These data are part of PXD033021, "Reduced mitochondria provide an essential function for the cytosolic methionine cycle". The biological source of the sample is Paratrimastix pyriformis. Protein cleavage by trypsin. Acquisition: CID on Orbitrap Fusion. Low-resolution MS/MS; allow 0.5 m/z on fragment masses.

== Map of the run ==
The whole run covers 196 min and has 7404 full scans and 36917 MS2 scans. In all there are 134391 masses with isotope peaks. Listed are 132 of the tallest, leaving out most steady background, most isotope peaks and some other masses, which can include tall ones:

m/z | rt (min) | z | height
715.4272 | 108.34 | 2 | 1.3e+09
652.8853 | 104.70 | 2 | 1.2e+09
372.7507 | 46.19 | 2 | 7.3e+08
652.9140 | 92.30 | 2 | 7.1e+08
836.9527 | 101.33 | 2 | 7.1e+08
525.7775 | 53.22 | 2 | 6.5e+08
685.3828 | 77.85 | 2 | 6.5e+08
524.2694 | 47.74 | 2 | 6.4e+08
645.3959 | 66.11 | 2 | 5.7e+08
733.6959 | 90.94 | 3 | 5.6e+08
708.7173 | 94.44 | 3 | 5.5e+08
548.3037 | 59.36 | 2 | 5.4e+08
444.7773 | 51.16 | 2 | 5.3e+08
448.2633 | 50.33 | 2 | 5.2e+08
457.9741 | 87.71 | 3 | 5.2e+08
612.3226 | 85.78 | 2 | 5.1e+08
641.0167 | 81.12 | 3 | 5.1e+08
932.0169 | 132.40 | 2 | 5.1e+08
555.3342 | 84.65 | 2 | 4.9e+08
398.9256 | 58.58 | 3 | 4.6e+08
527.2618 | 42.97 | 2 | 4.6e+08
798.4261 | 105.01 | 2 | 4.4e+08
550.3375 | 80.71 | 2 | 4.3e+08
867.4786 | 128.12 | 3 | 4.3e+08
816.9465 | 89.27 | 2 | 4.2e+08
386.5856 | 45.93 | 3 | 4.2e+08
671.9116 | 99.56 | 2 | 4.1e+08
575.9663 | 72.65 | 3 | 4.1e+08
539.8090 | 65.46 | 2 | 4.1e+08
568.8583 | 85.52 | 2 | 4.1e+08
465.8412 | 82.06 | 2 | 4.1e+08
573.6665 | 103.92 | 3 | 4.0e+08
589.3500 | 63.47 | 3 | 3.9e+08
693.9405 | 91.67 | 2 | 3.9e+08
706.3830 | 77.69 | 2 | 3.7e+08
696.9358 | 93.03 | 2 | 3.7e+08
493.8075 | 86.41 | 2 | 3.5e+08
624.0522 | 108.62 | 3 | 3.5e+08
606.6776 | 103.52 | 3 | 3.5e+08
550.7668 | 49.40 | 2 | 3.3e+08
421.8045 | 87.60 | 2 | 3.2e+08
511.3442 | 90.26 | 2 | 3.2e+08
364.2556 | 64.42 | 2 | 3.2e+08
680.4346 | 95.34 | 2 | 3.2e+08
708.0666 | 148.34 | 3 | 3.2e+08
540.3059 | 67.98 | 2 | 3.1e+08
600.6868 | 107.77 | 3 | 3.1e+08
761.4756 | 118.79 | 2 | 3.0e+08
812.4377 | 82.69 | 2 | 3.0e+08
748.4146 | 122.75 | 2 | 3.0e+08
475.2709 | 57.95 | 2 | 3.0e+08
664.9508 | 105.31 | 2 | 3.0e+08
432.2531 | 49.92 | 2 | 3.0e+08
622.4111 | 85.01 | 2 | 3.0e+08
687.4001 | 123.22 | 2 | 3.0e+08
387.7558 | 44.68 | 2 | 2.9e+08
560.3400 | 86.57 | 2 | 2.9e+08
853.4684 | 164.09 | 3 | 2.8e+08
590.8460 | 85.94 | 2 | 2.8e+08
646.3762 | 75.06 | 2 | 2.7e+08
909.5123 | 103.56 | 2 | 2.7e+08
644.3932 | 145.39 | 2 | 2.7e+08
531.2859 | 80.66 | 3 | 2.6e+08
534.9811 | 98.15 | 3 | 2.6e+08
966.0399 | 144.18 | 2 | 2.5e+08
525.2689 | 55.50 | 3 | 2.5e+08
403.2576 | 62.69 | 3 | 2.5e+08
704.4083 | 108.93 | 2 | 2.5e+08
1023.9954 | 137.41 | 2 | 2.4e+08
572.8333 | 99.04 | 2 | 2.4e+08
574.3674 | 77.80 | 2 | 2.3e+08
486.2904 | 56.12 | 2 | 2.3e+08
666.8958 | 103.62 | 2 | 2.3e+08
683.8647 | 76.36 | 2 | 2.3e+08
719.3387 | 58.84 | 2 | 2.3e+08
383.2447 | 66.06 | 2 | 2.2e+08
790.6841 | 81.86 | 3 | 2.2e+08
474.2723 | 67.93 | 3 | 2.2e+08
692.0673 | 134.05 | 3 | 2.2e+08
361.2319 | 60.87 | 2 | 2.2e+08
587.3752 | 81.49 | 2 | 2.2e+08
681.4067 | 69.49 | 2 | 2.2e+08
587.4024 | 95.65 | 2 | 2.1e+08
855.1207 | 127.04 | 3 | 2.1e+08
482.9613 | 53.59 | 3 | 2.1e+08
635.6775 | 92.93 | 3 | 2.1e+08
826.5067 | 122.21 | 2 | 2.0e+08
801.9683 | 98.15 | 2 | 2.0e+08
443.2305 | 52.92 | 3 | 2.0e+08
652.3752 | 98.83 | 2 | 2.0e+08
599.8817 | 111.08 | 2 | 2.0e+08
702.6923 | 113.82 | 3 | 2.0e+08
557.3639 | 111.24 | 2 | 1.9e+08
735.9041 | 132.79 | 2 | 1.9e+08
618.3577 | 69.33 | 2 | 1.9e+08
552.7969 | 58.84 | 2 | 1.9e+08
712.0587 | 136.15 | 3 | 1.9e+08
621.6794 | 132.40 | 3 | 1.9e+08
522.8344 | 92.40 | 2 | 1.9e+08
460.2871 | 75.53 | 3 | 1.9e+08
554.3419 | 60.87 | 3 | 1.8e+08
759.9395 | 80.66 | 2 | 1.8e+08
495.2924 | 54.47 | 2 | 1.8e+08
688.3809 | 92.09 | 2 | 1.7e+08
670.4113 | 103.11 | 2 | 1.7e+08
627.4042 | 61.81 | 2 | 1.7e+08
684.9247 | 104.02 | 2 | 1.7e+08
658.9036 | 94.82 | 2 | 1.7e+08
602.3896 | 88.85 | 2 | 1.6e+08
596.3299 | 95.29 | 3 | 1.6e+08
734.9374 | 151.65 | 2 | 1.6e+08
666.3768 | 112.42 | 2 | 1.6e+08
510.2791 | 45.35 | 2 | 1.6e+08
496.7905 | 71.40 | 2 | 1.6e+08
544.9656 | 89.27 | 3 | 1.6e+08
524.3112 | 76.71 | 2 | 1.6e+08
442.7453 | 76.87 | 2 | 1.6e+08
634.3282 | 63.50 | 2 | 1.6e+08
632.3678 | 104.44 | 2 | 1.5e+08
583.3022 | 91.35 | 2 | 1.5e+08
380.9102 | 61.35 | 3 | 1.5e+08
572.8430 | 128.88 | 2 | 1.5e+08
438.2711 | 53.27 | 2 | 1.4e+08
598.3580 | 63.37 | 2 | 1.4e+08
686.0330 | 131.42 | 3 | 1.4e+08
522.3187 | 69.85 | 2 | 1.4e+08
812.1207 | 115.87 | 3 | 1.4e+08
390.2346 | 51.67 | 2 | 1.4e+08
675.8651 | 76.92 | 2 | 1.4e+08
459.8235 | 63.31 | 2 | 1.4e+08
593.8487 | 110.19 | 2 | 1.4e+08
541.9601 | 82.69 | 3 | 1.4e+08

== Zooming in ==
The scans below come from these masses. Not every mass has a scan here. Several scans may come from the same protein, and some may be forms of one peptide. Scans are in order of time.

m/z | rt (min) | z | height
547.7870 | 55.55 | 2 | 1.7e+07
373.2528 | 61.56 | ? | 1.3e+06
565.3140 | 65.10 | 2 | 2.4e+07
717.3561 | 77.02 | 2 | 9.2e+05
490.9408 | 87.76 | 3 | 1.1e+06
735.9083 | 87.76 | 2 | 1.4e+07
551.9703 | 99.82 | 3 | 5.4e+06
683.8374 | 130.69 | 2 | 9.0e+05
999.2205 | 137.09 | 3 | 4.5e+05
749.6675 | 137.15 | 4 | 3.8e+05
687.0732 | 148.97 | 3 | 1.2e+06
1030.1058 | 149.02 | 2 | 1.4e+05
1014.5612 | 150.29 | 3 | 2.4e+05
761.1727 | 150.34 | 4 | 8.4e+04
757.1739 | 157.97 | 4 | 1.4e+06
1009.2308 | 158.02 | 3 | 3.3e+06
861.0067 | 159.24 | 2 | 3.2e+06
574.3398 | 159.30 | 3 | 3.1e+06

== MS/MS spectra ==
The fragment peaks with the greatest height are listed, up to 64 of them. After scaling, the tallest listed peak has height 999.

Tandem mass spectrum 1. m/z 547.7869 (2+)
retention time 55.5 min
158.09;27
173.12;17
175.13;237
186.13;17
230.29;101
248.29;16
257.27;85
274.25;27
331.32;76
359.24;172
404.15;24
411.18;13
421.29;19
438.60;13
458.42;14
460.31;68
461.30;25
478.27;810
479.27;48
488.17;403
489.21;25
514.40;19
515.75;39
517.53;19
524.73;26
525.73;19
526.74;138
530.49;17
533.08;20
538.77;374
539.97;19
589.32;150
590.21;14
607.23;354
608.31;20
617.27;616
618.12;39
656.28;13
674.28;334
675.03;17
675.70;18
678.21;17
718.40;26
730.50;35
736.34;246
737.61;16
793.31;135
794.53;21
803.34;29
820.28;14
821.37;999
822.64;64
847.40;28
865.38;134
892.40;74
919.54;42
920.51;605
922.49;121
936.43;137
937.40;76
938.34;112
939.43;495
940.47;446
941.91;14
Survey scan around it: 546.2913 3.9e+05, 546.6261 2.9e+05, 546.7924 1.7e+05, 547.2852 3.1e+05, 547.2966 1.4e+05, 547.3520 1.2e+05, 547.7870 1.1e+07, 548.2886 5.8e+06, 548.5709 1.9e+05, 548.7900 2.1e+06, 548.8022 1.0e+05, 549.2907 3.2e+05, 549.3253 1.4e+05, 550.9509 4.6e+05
Match: (tmt)-EEEGFVR (99%)
Marked peaks:
158.09 → y1-NH3
175.13 → y1
274.25 → y2
331.32 → a1
359.24 → b1
404.15 → y3-NH3
421.29 → y3
478.27 → y4
479.27 → y4 iso1
488.17 → b2
489.21 → b2 iso1
538.77 → precursor-H2O 2+
589.32 → a3
607.23 → y5
608.31 → y5 iso1
617.27 → b3
618.12 → b3 iso1
674.28 → b4
718.40 → y6-H2O
736.34 → y6
793.31 → a5
803.34 → b5-H2O
821.37 → b5
892.40 → a6
920.51 → b6

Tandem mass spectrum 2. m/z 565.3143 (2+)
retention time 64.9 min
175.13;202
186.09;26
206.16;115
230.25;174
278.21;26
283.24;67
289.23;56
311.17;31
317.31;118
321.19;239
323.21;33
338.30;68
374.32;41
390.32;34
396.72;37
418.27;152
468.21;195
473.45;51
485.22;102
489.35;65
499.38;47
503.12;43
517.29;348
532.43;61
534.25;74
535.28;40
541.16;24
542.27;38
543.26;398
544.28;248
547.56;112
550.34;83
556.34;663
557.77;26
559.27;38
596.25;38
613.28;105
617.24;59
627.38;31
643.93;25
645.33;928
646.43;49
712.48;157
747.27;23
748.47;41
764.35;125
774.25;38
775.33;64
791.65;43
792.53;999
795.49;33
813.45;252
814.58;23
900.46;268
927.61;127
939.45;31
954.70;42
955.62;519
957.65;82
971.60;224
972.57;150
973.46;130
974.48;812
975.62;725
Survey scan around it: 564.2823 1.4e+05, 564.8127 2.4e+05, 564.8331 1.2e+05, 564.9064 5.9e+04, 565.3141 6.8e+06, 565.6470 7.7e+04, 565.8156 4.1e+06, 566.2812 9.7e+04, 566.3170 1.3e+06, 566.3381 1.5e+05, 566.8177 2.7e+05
Match: (tmt)-STVQFYR (99%)
Marked peaks:
175.13 → y1
289.23 → a1
317.31 → b1
321.19 → y2-NH3
338.30 → y2
390.32 → a2
418.27 → b2
468.21 → y3-NH3
485.22 → y3
489.35 → a3
499.38 → b3-H2O
517.29 → b3
556.34 → precursor-H2O 2+
596.25 → y4-NH3
613.28 → y4
627.38 → b4-H2O
645.33 → b4
646.43 → b4 iso1
712.48 → y5
775.33 → b5-NH3
792.53 → b5
795.49 → y6-H2O
813.45 → y6
814.58 → y6 iso1
927.61 → a6
955.62 → b6

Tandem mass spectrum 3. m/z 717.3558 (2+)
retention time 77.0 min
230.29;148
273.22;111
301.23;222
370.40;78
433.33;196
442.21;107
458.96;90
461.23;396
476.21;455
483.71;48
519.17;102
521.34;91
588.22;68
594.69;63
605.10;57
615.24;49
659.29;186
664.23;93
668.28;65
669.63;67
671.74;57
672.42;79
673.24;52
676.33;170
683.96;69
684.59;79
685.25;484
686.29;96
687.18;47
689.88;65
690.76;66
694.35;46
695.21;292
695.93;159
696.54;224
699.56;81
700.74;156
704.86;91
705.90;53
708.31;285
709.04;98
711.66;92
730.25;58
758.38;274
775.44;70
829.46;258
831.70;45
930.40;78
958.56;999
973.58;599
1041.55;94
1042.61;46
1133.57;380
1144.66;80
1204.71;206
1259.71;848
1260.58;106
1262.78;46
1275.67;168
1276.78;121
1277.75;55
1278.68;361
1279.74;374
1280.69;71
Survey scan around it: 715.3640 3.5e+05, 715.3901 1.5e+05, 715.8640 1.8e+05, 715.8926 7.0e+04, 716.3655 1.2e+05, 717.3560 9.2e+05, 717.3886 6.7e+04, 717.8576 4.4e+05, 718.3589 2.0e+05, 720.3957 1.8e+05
Match: (tmt)-AC(cam)PTVAEWDR (99%)
Marked peaks:
273.22 → a1
301.23 → b1
433.33 → a2
461.23 → b2
476.21 → y3
588.22 → y4-NH3
659.29 → b4 or y5-NH3
676.33 → y5
708.31 → precursor-H2O 2+
758.38 → b5
775.44 → y6
829.46 → b6
958.56 → b7
973.58 → y8
1133.57 → y9
1144.66 → b8
1259.71 → b9
1260.58 → b9 iso1

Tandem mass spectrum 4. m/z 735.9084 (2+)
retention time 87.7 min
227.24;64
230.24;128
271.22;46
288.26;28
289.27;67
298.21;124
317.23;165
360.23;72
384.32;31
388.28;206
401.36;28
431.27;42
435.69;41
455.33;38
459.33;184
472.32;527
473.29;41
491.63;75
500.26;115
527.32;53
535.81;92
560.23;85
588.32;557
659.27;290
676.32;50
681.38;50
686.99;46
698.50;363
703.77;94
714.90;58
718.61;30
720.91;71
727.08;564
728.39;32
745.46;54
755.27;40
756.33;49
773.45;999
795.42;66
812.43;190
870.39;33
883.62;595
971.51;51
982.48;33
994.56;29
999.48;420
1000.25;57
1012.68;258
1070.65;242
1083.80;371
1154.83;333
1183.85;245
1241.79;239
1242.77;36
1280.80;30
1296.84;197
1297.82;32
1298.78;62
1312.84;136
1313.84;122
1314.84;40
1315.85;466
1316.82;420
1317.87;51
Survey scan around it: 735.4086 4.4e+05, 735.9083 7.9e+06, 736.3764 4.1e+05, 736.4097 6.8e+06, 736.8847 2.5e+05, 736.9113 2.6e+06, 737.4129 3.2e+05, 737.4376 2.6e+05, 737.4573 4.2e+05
Match: (tmt)-SAAEANPEALLR (99%)
Marked peaks:
271.22 → y2-NH3
288.26 → y2
289.27 → a1
317.23 → b1
360.23 → a2
384.32 → y3-NH3
388.28 → b2
401.36 → y3
431.27 → a3
455.33 → y4-NH3
459.33 → b3
472.32 → y4
473.29 → y4 iso1
560.23 → a4
588.32 → b4
659.27 → b5
681.38 → y6-NH3
698.50 → y6
727.08 → precursor-H2O 2+
745.46 → a6
756.33 → b6-NH3
773.45 → b6
795.42 → y7-NH3
812.43 → y7
870.39 → b7
883.62 → y8
971.51 → a8
982.48 → b8-NH3
994.56 → y9-H2O
999.48 → b8
1012.68 → y9
1070.65 → b9
1083.80 → y10
1154.83 → y11
1183.85 → b10
1296.84 → b11
1297.82 → b11 iso1

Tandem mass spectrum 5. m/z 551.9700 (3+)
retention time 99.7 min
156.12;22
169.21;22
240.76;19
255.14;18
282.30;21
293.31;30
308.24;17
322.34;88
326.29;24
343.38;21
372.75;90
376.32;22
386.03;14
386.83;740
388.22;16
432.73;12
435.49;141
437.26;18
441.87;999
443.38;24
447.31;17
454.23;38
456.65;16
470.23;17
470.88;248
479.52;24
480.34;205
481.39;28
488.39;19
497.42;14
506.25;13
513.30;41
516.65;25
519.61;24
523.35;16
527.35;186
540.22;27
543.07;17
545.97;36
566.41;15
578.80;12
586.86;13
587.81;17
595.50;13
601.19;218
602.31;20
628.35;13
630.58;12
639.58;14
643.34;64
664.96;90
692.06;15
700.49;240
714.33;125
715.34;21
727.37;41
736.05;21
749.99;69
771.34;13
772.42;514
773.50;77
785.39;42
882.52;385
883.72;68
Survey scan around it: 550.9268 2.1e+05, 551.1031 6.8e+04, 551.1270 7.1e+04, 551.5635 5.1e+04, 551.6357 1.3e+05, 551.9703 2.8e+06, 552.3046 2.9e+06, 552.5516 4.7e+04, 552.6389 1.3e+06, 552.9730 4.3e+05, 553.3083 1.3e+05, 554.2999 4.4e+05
Match: (tmt)-LHYEPALFQAVH (99%)
Marked peaks:
156.12 → y1
322.34 → b3 2+
326.29 → y3
343.38 → b1
386.83 → b4 2+
435.49 → b5 2+
441.87 → y8 2+
454.23 → y4
470.88 → b6 2+
480.34 → b2
481.39 → b2 iso1
527.35 → b7 2+
601.19 → y5
602.31 → y5 iso1
643.34 → b3
664.96 → b9 2+
700.49 → b10 2+
714.33 → y6
715.34 → y6 iso1
749.99 → b11 2+
772.42 → b4
773.50 → b4 iso1
785.39 → y7
882.52 → y8
883.72 → y8 iso1

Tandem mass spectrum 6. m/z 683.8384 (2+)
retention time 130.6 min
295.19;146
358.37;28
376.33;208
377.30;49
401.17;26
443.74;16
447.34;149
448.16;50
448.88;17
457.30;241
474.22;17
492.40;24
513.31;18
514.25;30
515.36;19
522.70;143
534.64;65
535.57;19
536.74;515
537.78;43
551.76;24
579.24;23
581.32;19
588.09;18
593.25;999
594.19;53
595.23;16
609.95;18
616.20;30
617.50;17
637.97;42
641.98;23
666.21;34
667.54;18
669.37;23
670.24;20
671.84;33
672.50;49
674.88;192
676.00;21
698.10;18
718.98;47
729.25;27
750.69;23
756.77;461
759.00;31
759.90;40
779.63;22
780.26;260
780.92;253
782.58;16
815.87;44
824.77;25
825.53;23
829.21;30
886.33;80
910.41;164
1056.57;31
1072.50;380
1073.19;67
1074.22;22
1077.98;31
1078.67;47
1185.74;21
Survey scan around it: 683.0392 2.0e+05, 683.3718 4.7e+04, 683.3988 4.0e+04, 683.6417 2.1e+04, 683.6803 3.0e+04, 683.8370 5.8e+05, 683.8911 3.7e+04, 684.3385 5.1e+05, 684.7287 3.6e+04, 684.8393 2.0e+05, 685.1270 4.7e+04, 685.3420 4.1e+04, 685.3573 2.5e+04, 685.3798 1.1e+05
Match: (tmt)-QVPDC(cam)GWLY (99%)
Marked peaks:
295.19 → y2
358.37 → b1
457.30 → b2
669.37 → b4
674.88 → precursor-H2O 2+
886.33 → b6
910.41 → y7
1072.50 → b7

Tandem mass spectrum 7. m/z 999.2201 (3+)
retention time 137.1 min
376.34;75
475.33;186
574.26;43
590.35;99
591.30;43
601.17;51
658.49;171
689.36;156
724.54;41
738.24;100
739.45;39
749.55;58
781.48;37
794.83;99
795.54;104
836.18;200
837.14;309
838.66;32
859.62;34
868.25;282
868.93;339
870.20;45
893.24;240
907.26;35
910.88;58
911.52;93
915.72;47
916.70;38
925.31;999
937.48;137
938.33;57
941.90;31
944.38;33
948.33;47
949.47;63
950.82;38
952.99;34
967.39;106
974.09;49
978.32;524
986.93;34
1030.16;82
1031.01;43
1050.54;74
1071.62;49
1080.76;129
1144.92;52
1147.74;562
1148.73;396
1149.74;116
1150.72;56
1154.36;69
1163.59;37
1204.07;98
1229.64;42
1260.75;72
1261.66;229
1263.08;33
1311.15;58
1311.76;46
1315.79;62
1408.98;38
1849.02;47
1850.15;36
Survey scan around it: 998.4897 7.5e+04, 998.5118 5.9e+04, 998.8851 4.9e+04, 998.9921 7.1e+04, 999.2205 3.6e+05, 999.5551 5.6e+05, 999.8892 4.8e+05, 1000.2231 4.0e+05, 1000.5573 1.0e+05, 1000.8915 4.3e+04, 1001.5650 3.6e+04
Match: (tmt)-IK(tmt)ENAGEDC(cam)LM(ox)LPLTFVDVK(tmt) (99%)
Marked peaks:
376.34 → y1
475.33 → y2
574.26 → y8 2+
590.35 → y3
591.30 → y3 iso1
658.49 → b8 2+
689.36 → y4
738.24 → b9 2+
794.83 → b10 2+
868.93 → b11 2+
925.31 → b12 2+
937.48 → y6
938.33 → y6 iso1
1030.16 → b14 2+
1050.54 → y7
1071.62 → b6
1080.76 → b15 2+
1147.74 → y8
1154.36 → b16 2+
1204.07 → b17 2+
1260.75 → y9
1315.79 → b8
1849.02 → b12
1850.15 → b12 iso1

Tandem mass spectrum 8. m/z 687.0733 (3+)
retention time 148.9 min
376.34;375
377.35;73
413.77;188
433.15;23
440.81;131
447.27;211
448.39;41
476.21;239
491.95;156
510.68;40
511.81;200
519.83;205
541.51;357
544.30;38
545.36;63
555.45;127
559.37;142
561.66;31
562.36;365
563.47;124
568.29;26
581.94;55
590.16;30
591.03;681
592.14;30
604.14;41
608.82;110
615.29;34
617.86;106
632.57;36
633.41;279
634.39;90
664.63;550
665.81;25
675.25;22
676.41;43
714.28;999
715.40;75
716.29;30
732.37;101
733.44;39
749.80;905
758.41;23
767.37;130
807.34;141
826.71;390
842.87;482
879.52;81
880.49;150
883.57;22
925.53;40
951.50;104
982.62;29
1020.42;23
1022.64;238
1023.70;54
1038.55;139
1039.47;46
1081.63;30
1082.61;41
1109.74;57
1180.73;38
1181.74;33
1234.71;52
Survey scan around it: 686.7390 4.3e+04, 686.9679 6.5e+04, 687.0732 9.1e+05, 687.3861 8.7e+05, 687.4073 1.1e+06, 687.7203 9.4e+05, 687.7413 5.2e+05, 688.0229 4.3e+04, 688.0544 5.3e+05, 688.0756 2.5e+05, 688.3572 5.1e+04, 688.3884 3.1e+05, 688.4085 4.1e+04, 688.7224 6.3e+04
Match: (tmt)-GM(ox)APLPAVVVFVADAK(tmt) (99%)
Marked peaks:
376.34 → y1
377.35 → y1 iso1
447.27 → y2
448.39 → y2 iso1
491.95 → b8 2+
541.51 → b9 2+
544.30 → y3-H2O
545.36 → y3-NH3
562.36 → y3
563.47 → y3 iso1
591.03 → b10 2+
633.41 → y4
634.39 → y4 iso1
664.63 → b11 2+
714.28 → b12 2+
732.37 → y5
733.44 → y5 iso1
749.80 → b13 2+
807.34 → b14 2+
842.87 → b15 2+
879.52 → y6
883.57 → b7
982.62 → b8
1081.63 → b9
1180.73 → b10
1181.74 → b10 iso1

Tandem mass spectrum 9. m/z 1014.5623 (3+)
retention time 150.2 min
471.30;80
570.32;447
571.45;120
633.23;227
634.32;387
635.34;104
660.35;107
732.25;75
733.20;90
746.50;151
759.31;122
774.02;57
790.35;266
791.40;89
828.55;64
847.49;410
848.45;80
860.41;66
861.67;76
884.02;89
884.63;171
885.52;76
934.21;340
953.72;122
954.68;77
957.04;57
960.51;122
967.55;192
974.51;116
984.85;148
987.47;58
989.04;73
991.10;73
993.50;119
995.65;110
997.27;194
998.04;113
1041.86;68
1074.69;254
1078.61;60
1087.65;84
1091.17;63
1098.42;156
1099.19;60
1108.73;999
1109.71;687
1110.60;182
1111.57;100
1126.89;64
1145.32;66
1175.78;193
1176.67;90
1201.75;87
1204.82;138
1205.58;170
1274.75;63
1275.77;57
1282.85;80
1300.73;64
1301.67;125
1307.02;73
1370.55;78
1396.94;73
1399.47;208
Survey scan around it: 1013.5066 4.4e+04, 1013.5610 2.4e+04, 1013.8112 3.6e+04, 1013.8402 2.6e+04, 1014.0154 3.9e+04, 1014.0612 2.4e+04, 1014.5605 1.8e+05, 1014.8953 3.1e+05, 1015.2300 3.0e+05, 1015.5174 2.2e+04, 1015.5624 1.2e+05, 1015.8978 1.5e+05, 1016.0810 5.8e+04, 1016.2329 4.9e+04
Match: (tmt)-AVAVPADAALPTGGAYLVTGGLGGVGM(ox)AIAR (90%)
Marked peaks:
471.30 → b3
570.32 → b4
571.45 → b4 iso1
634.32 → y6
635.34 → y6 iso1
733.20 → y7
746.50 → b15 2+
790.35 → y8
791.40 → y8 iso1
847.49 → y9
848.45 → y9 iso1
884.63 → b17 2+
934.21 → b18 2+
960.51 → y10
967.55 → y21 2+ or a9
984.85 → b19 2+
995.65 → b9
1041.86 → b21 2+
1074.69 → y12
1098.42 → b22 2+
1108.73 → b10
1109.71 → b10 iso1
1126.89 → b23 2+
1175.78 → y13
1176.67 → y13 iso1
1204.82 → b25 2+
1205.58 → b11
1274.75 → y14
1275.77 → y14 iso1

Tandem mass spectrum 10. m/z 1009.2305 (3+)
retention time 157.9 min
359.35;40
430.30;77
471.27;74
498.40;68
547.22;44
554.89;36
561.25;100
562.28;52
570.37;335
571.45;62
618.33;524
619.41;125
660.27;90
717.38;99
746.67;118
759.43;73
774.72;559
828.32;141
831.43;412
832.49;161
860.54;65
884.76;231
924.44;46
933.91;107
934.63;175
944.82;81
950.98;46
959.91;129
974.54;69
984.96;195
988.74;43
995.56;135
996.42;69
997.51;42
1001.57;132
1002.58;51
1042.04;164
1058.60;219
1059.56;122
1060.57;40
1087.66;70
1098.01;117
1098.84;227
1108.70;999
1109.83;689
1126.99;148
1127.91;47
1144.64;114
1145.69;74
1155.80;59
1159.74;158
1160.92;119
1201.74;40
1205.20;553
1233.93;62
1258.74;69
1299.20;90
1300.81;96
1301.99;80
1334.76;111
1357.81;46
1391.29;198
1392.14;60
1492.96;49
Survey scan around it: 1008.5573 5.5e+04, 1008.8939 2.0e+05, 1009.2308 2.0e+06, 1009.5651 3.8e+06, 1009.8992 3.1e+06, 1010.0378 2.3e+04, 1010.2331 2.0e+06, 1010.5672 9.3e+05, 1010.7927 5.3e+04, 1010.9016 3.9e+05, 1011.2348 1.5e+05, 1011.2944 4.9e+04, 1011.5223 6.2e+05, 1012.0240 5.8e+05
Compared with scan 9, the neutral mass is about 16.00 Da lighter. Shared peaks include scan 9's b10, b15 2+, b17 2+, b18 2+, b19 2+, b21 2+, b22 2+ and b23 2+. Moved by the same mass: scan 9's y6 to 618.33, y7 to 717.38, y9 to 831.43, y12 to 1058.60, y13 to 1159.74.
Match: (tmt)-AVAVPADAALPTGGAYLVTGGLGGVGMAIAR (99%)
Marked peaks:
430.30 → y4
471.27 → b3
554.89 → b10 2+
561.25 → y5
570.37 → b4
571.45 → b4 iso1
618.33 → y6
619.41 → y6 iso1
717.38 → y7
746.67 → b15 2+
828.32 → b16 2+
831.43 → y9
832.49 → y9 iso1
860.54 → y19 2+
884.76 → b17 2+
924.44 → b8
933.91 → b18 2+
959.91 → y21 2+
984.96 → b19 2+
995.56 → b9
996.42 → b9 iso1
1001.57 → y11
1002.58 → y11 iso1
1042.04 → b21 2+
1058.60 → y12
1059.56 → y12 iso1
1098.01 → b22 2+
1108.70 → b10
1109.83 → b10 iso1
1126.99 → b23 2+
1144.64 → y25 2+
1159.74 → y13
1160.92 → y13 iso1
1258.74 → y14
1299.20 → b27 2+

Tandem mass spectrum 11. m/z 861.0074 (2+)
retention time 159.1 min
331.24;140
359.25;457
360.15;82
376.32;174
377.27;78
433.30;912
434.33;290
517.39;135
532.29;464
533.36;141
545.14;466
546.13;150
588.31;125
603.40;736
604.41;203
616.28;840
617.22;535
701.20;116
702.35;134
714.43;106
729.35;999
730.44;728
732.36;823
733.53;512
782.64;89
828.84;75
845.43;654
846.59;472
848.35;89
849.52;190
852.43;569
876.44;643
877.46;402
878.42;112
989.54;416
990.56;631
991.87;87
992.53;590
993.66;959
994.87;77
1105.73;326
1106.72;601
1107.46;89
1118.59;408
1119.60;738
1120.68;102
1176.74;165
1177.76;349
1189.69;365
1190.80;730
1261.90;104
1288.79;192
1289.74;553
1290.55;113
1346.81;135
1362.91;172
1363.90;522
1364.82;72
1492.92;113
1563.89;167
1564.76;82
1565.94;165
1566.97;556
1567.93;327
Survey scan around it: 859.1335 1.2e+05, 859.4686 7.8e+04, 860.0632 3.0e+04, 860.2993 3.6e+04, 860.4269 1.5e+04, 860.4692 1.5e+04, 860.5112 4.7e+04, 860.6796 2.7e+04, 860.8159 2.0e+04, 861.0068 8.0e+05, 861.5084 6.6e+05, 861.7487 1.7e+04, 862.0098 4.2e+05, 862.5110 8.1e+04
Match: (tmt)-EWALFLEAVGK(tmt) (99%)
Marked peaks:
331.24 → a1
359.25 → b1
360.15 → b1 iso1
376.32 → y1
433.30 → y2
434.33 → y2 iso1
517.39 → a2
532.29 → y3
533.36 → y3 iso1
545.14 → b2
546.13 → b2 iso1
588.31 → a3
603.40 → y4
604.41 → y4 iso1
616.28 → b3
714.43 → y5-H2O
729.35 → b4
732.36 → y5
733.53 → y5 iso1
845.43 → y6
876.44 → b5
877.46 → b5 iso1
989.54 → b6
992.53 → y7
1105.73 → y8
1118.59 → b7
1176.74 → y9
1189.69 → b8
1288.79 → b9
1362.91 → y10

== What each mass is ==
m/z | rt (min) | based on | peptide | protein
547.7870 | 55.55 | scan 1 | (tmt)-EEEGFVR | Narbonolide/10-deoxymethynolide synthase PikA1 (A0ABQ8U9J5)
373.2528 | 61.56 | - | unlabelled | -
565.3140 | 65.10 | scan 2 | (tmt)-STVQFYR | Narbonolide/10-deoxymethynolide synthase PikA1 (A0ABQ8U9J5)
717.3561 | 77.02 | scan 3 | (tmt)-AC(cam)PTVAEWDR | Narbonolide/10-deoxymethynolide synthase PikA1 (A0ABQ8U9J5)
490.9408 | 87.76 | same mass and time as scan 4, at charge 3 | (tmt)-SAAEANPEALLR | Narbonolide/10-deoxymethynolide synthase PikA1 (A0ABQ8U9J5)
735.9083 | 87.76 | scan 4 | (tmt)-SAAEANPEALLR | Narbonolide/10-deoxymethynolide synthase PikA1 (A0ABQ8U9J5)
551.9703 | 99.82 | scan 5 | (tmt)-LHYEPALFQAVH | Narbonolide/10-deoxymethynolide synthase PikA1 (A0ABQ8U9J5)
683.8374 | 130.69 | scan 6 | (tmt)-QVPDC(cam)GWLY | Narbonolide/10-deoxymethynolide synthase PikA1 (A0ABQ8U9J5)
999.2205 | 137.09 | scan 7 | (tmt)-IK(tmt)ENAGEDC(cam)LM(ox)LPLTFVDVK(tmt) | Narbonolide/10-deoxymethynolide synthase PikA1 (A0ABQ8U9J5)
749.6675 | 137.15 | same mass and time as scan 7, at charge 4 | (tmt)-IK(tmt)ENAGEDC(cam)LM(ox)LPLTFVDVK(tmt) | Narbonolide/10-deoxymethynolide synthase PikA1 (A0ABQ8U9J5)
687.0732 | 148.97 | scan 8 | (tmt)-GM(ox)APLPAVVVFVADAK(tmt) | Narbonolide/10-deoxymethynolide synthase PikA1 (A0ABQ8U9J5)
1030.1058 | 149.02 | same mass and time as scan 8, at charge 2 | (tmt)-GM(ox)APLPAVVVFVADAK(tmt) | Narbonolide/10-deoxymethynolide synthase PikA1 (A0ABQ8U9J5)
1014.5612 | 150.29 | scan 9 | (tmt)-AVAVPADAALPTGGAYLVTGGLGGVGM(ox)AIAR | Narbonolide/10-deoxymethynolide synthase PikA1 (A0ABQ8U9J5)
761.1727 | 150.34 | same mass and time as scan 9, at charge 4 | (tmt)-AVAVPADAALPTGGAYLVTGGLGGVGM(ox)AIAR | Narbonolide/10-deoxymethynolide synthase PikA1 (A0ABQ8U9J5)
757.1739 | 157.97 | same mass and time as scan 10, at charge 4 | (tmt)-AVAVPADAALPTGGAYLVTGGLGGVGMAIAR | Narbonolide/10-deoxymethynolide synthase PikA1 (A0ABQ8U9J5)
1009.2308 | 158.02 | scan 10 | (tmt)-AVAVPADAALPTGGAYLVTGGLGGVGMAIAR | Narbonolide/10-deoxymethynolide synthase PikA1 (A0ABQ8U9J5)
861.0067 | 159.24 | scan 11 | (tmt)-EWALFLEAVGK(tmt) | Narbonolide/10-deoxymethynolide synthase PikA1 (A0ABQ8U9J5)
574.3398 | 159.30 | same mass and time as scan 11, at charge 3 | (tmt)-EWALFLEAVGK(tmt) | Narbonolide/10-deoxymethynolide synthase PikA1 (A0ABQ8U9J5)

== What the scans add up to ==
- Scans 1, 2, 3, 4, 5, 6, 7, 8, 9, 10 and 11: 10 peptides of Narbonolide/10-deoxymethynolide synthase PikA1 (PAPYR_8948, A0ABQ8U9J5). These scans cover residues 1802-1808, 1863-1873, 2087-2095, 2167-2198, 2210-2216, 2329-2356, 2433-2442 and 2470-2500 of its 17079 residues.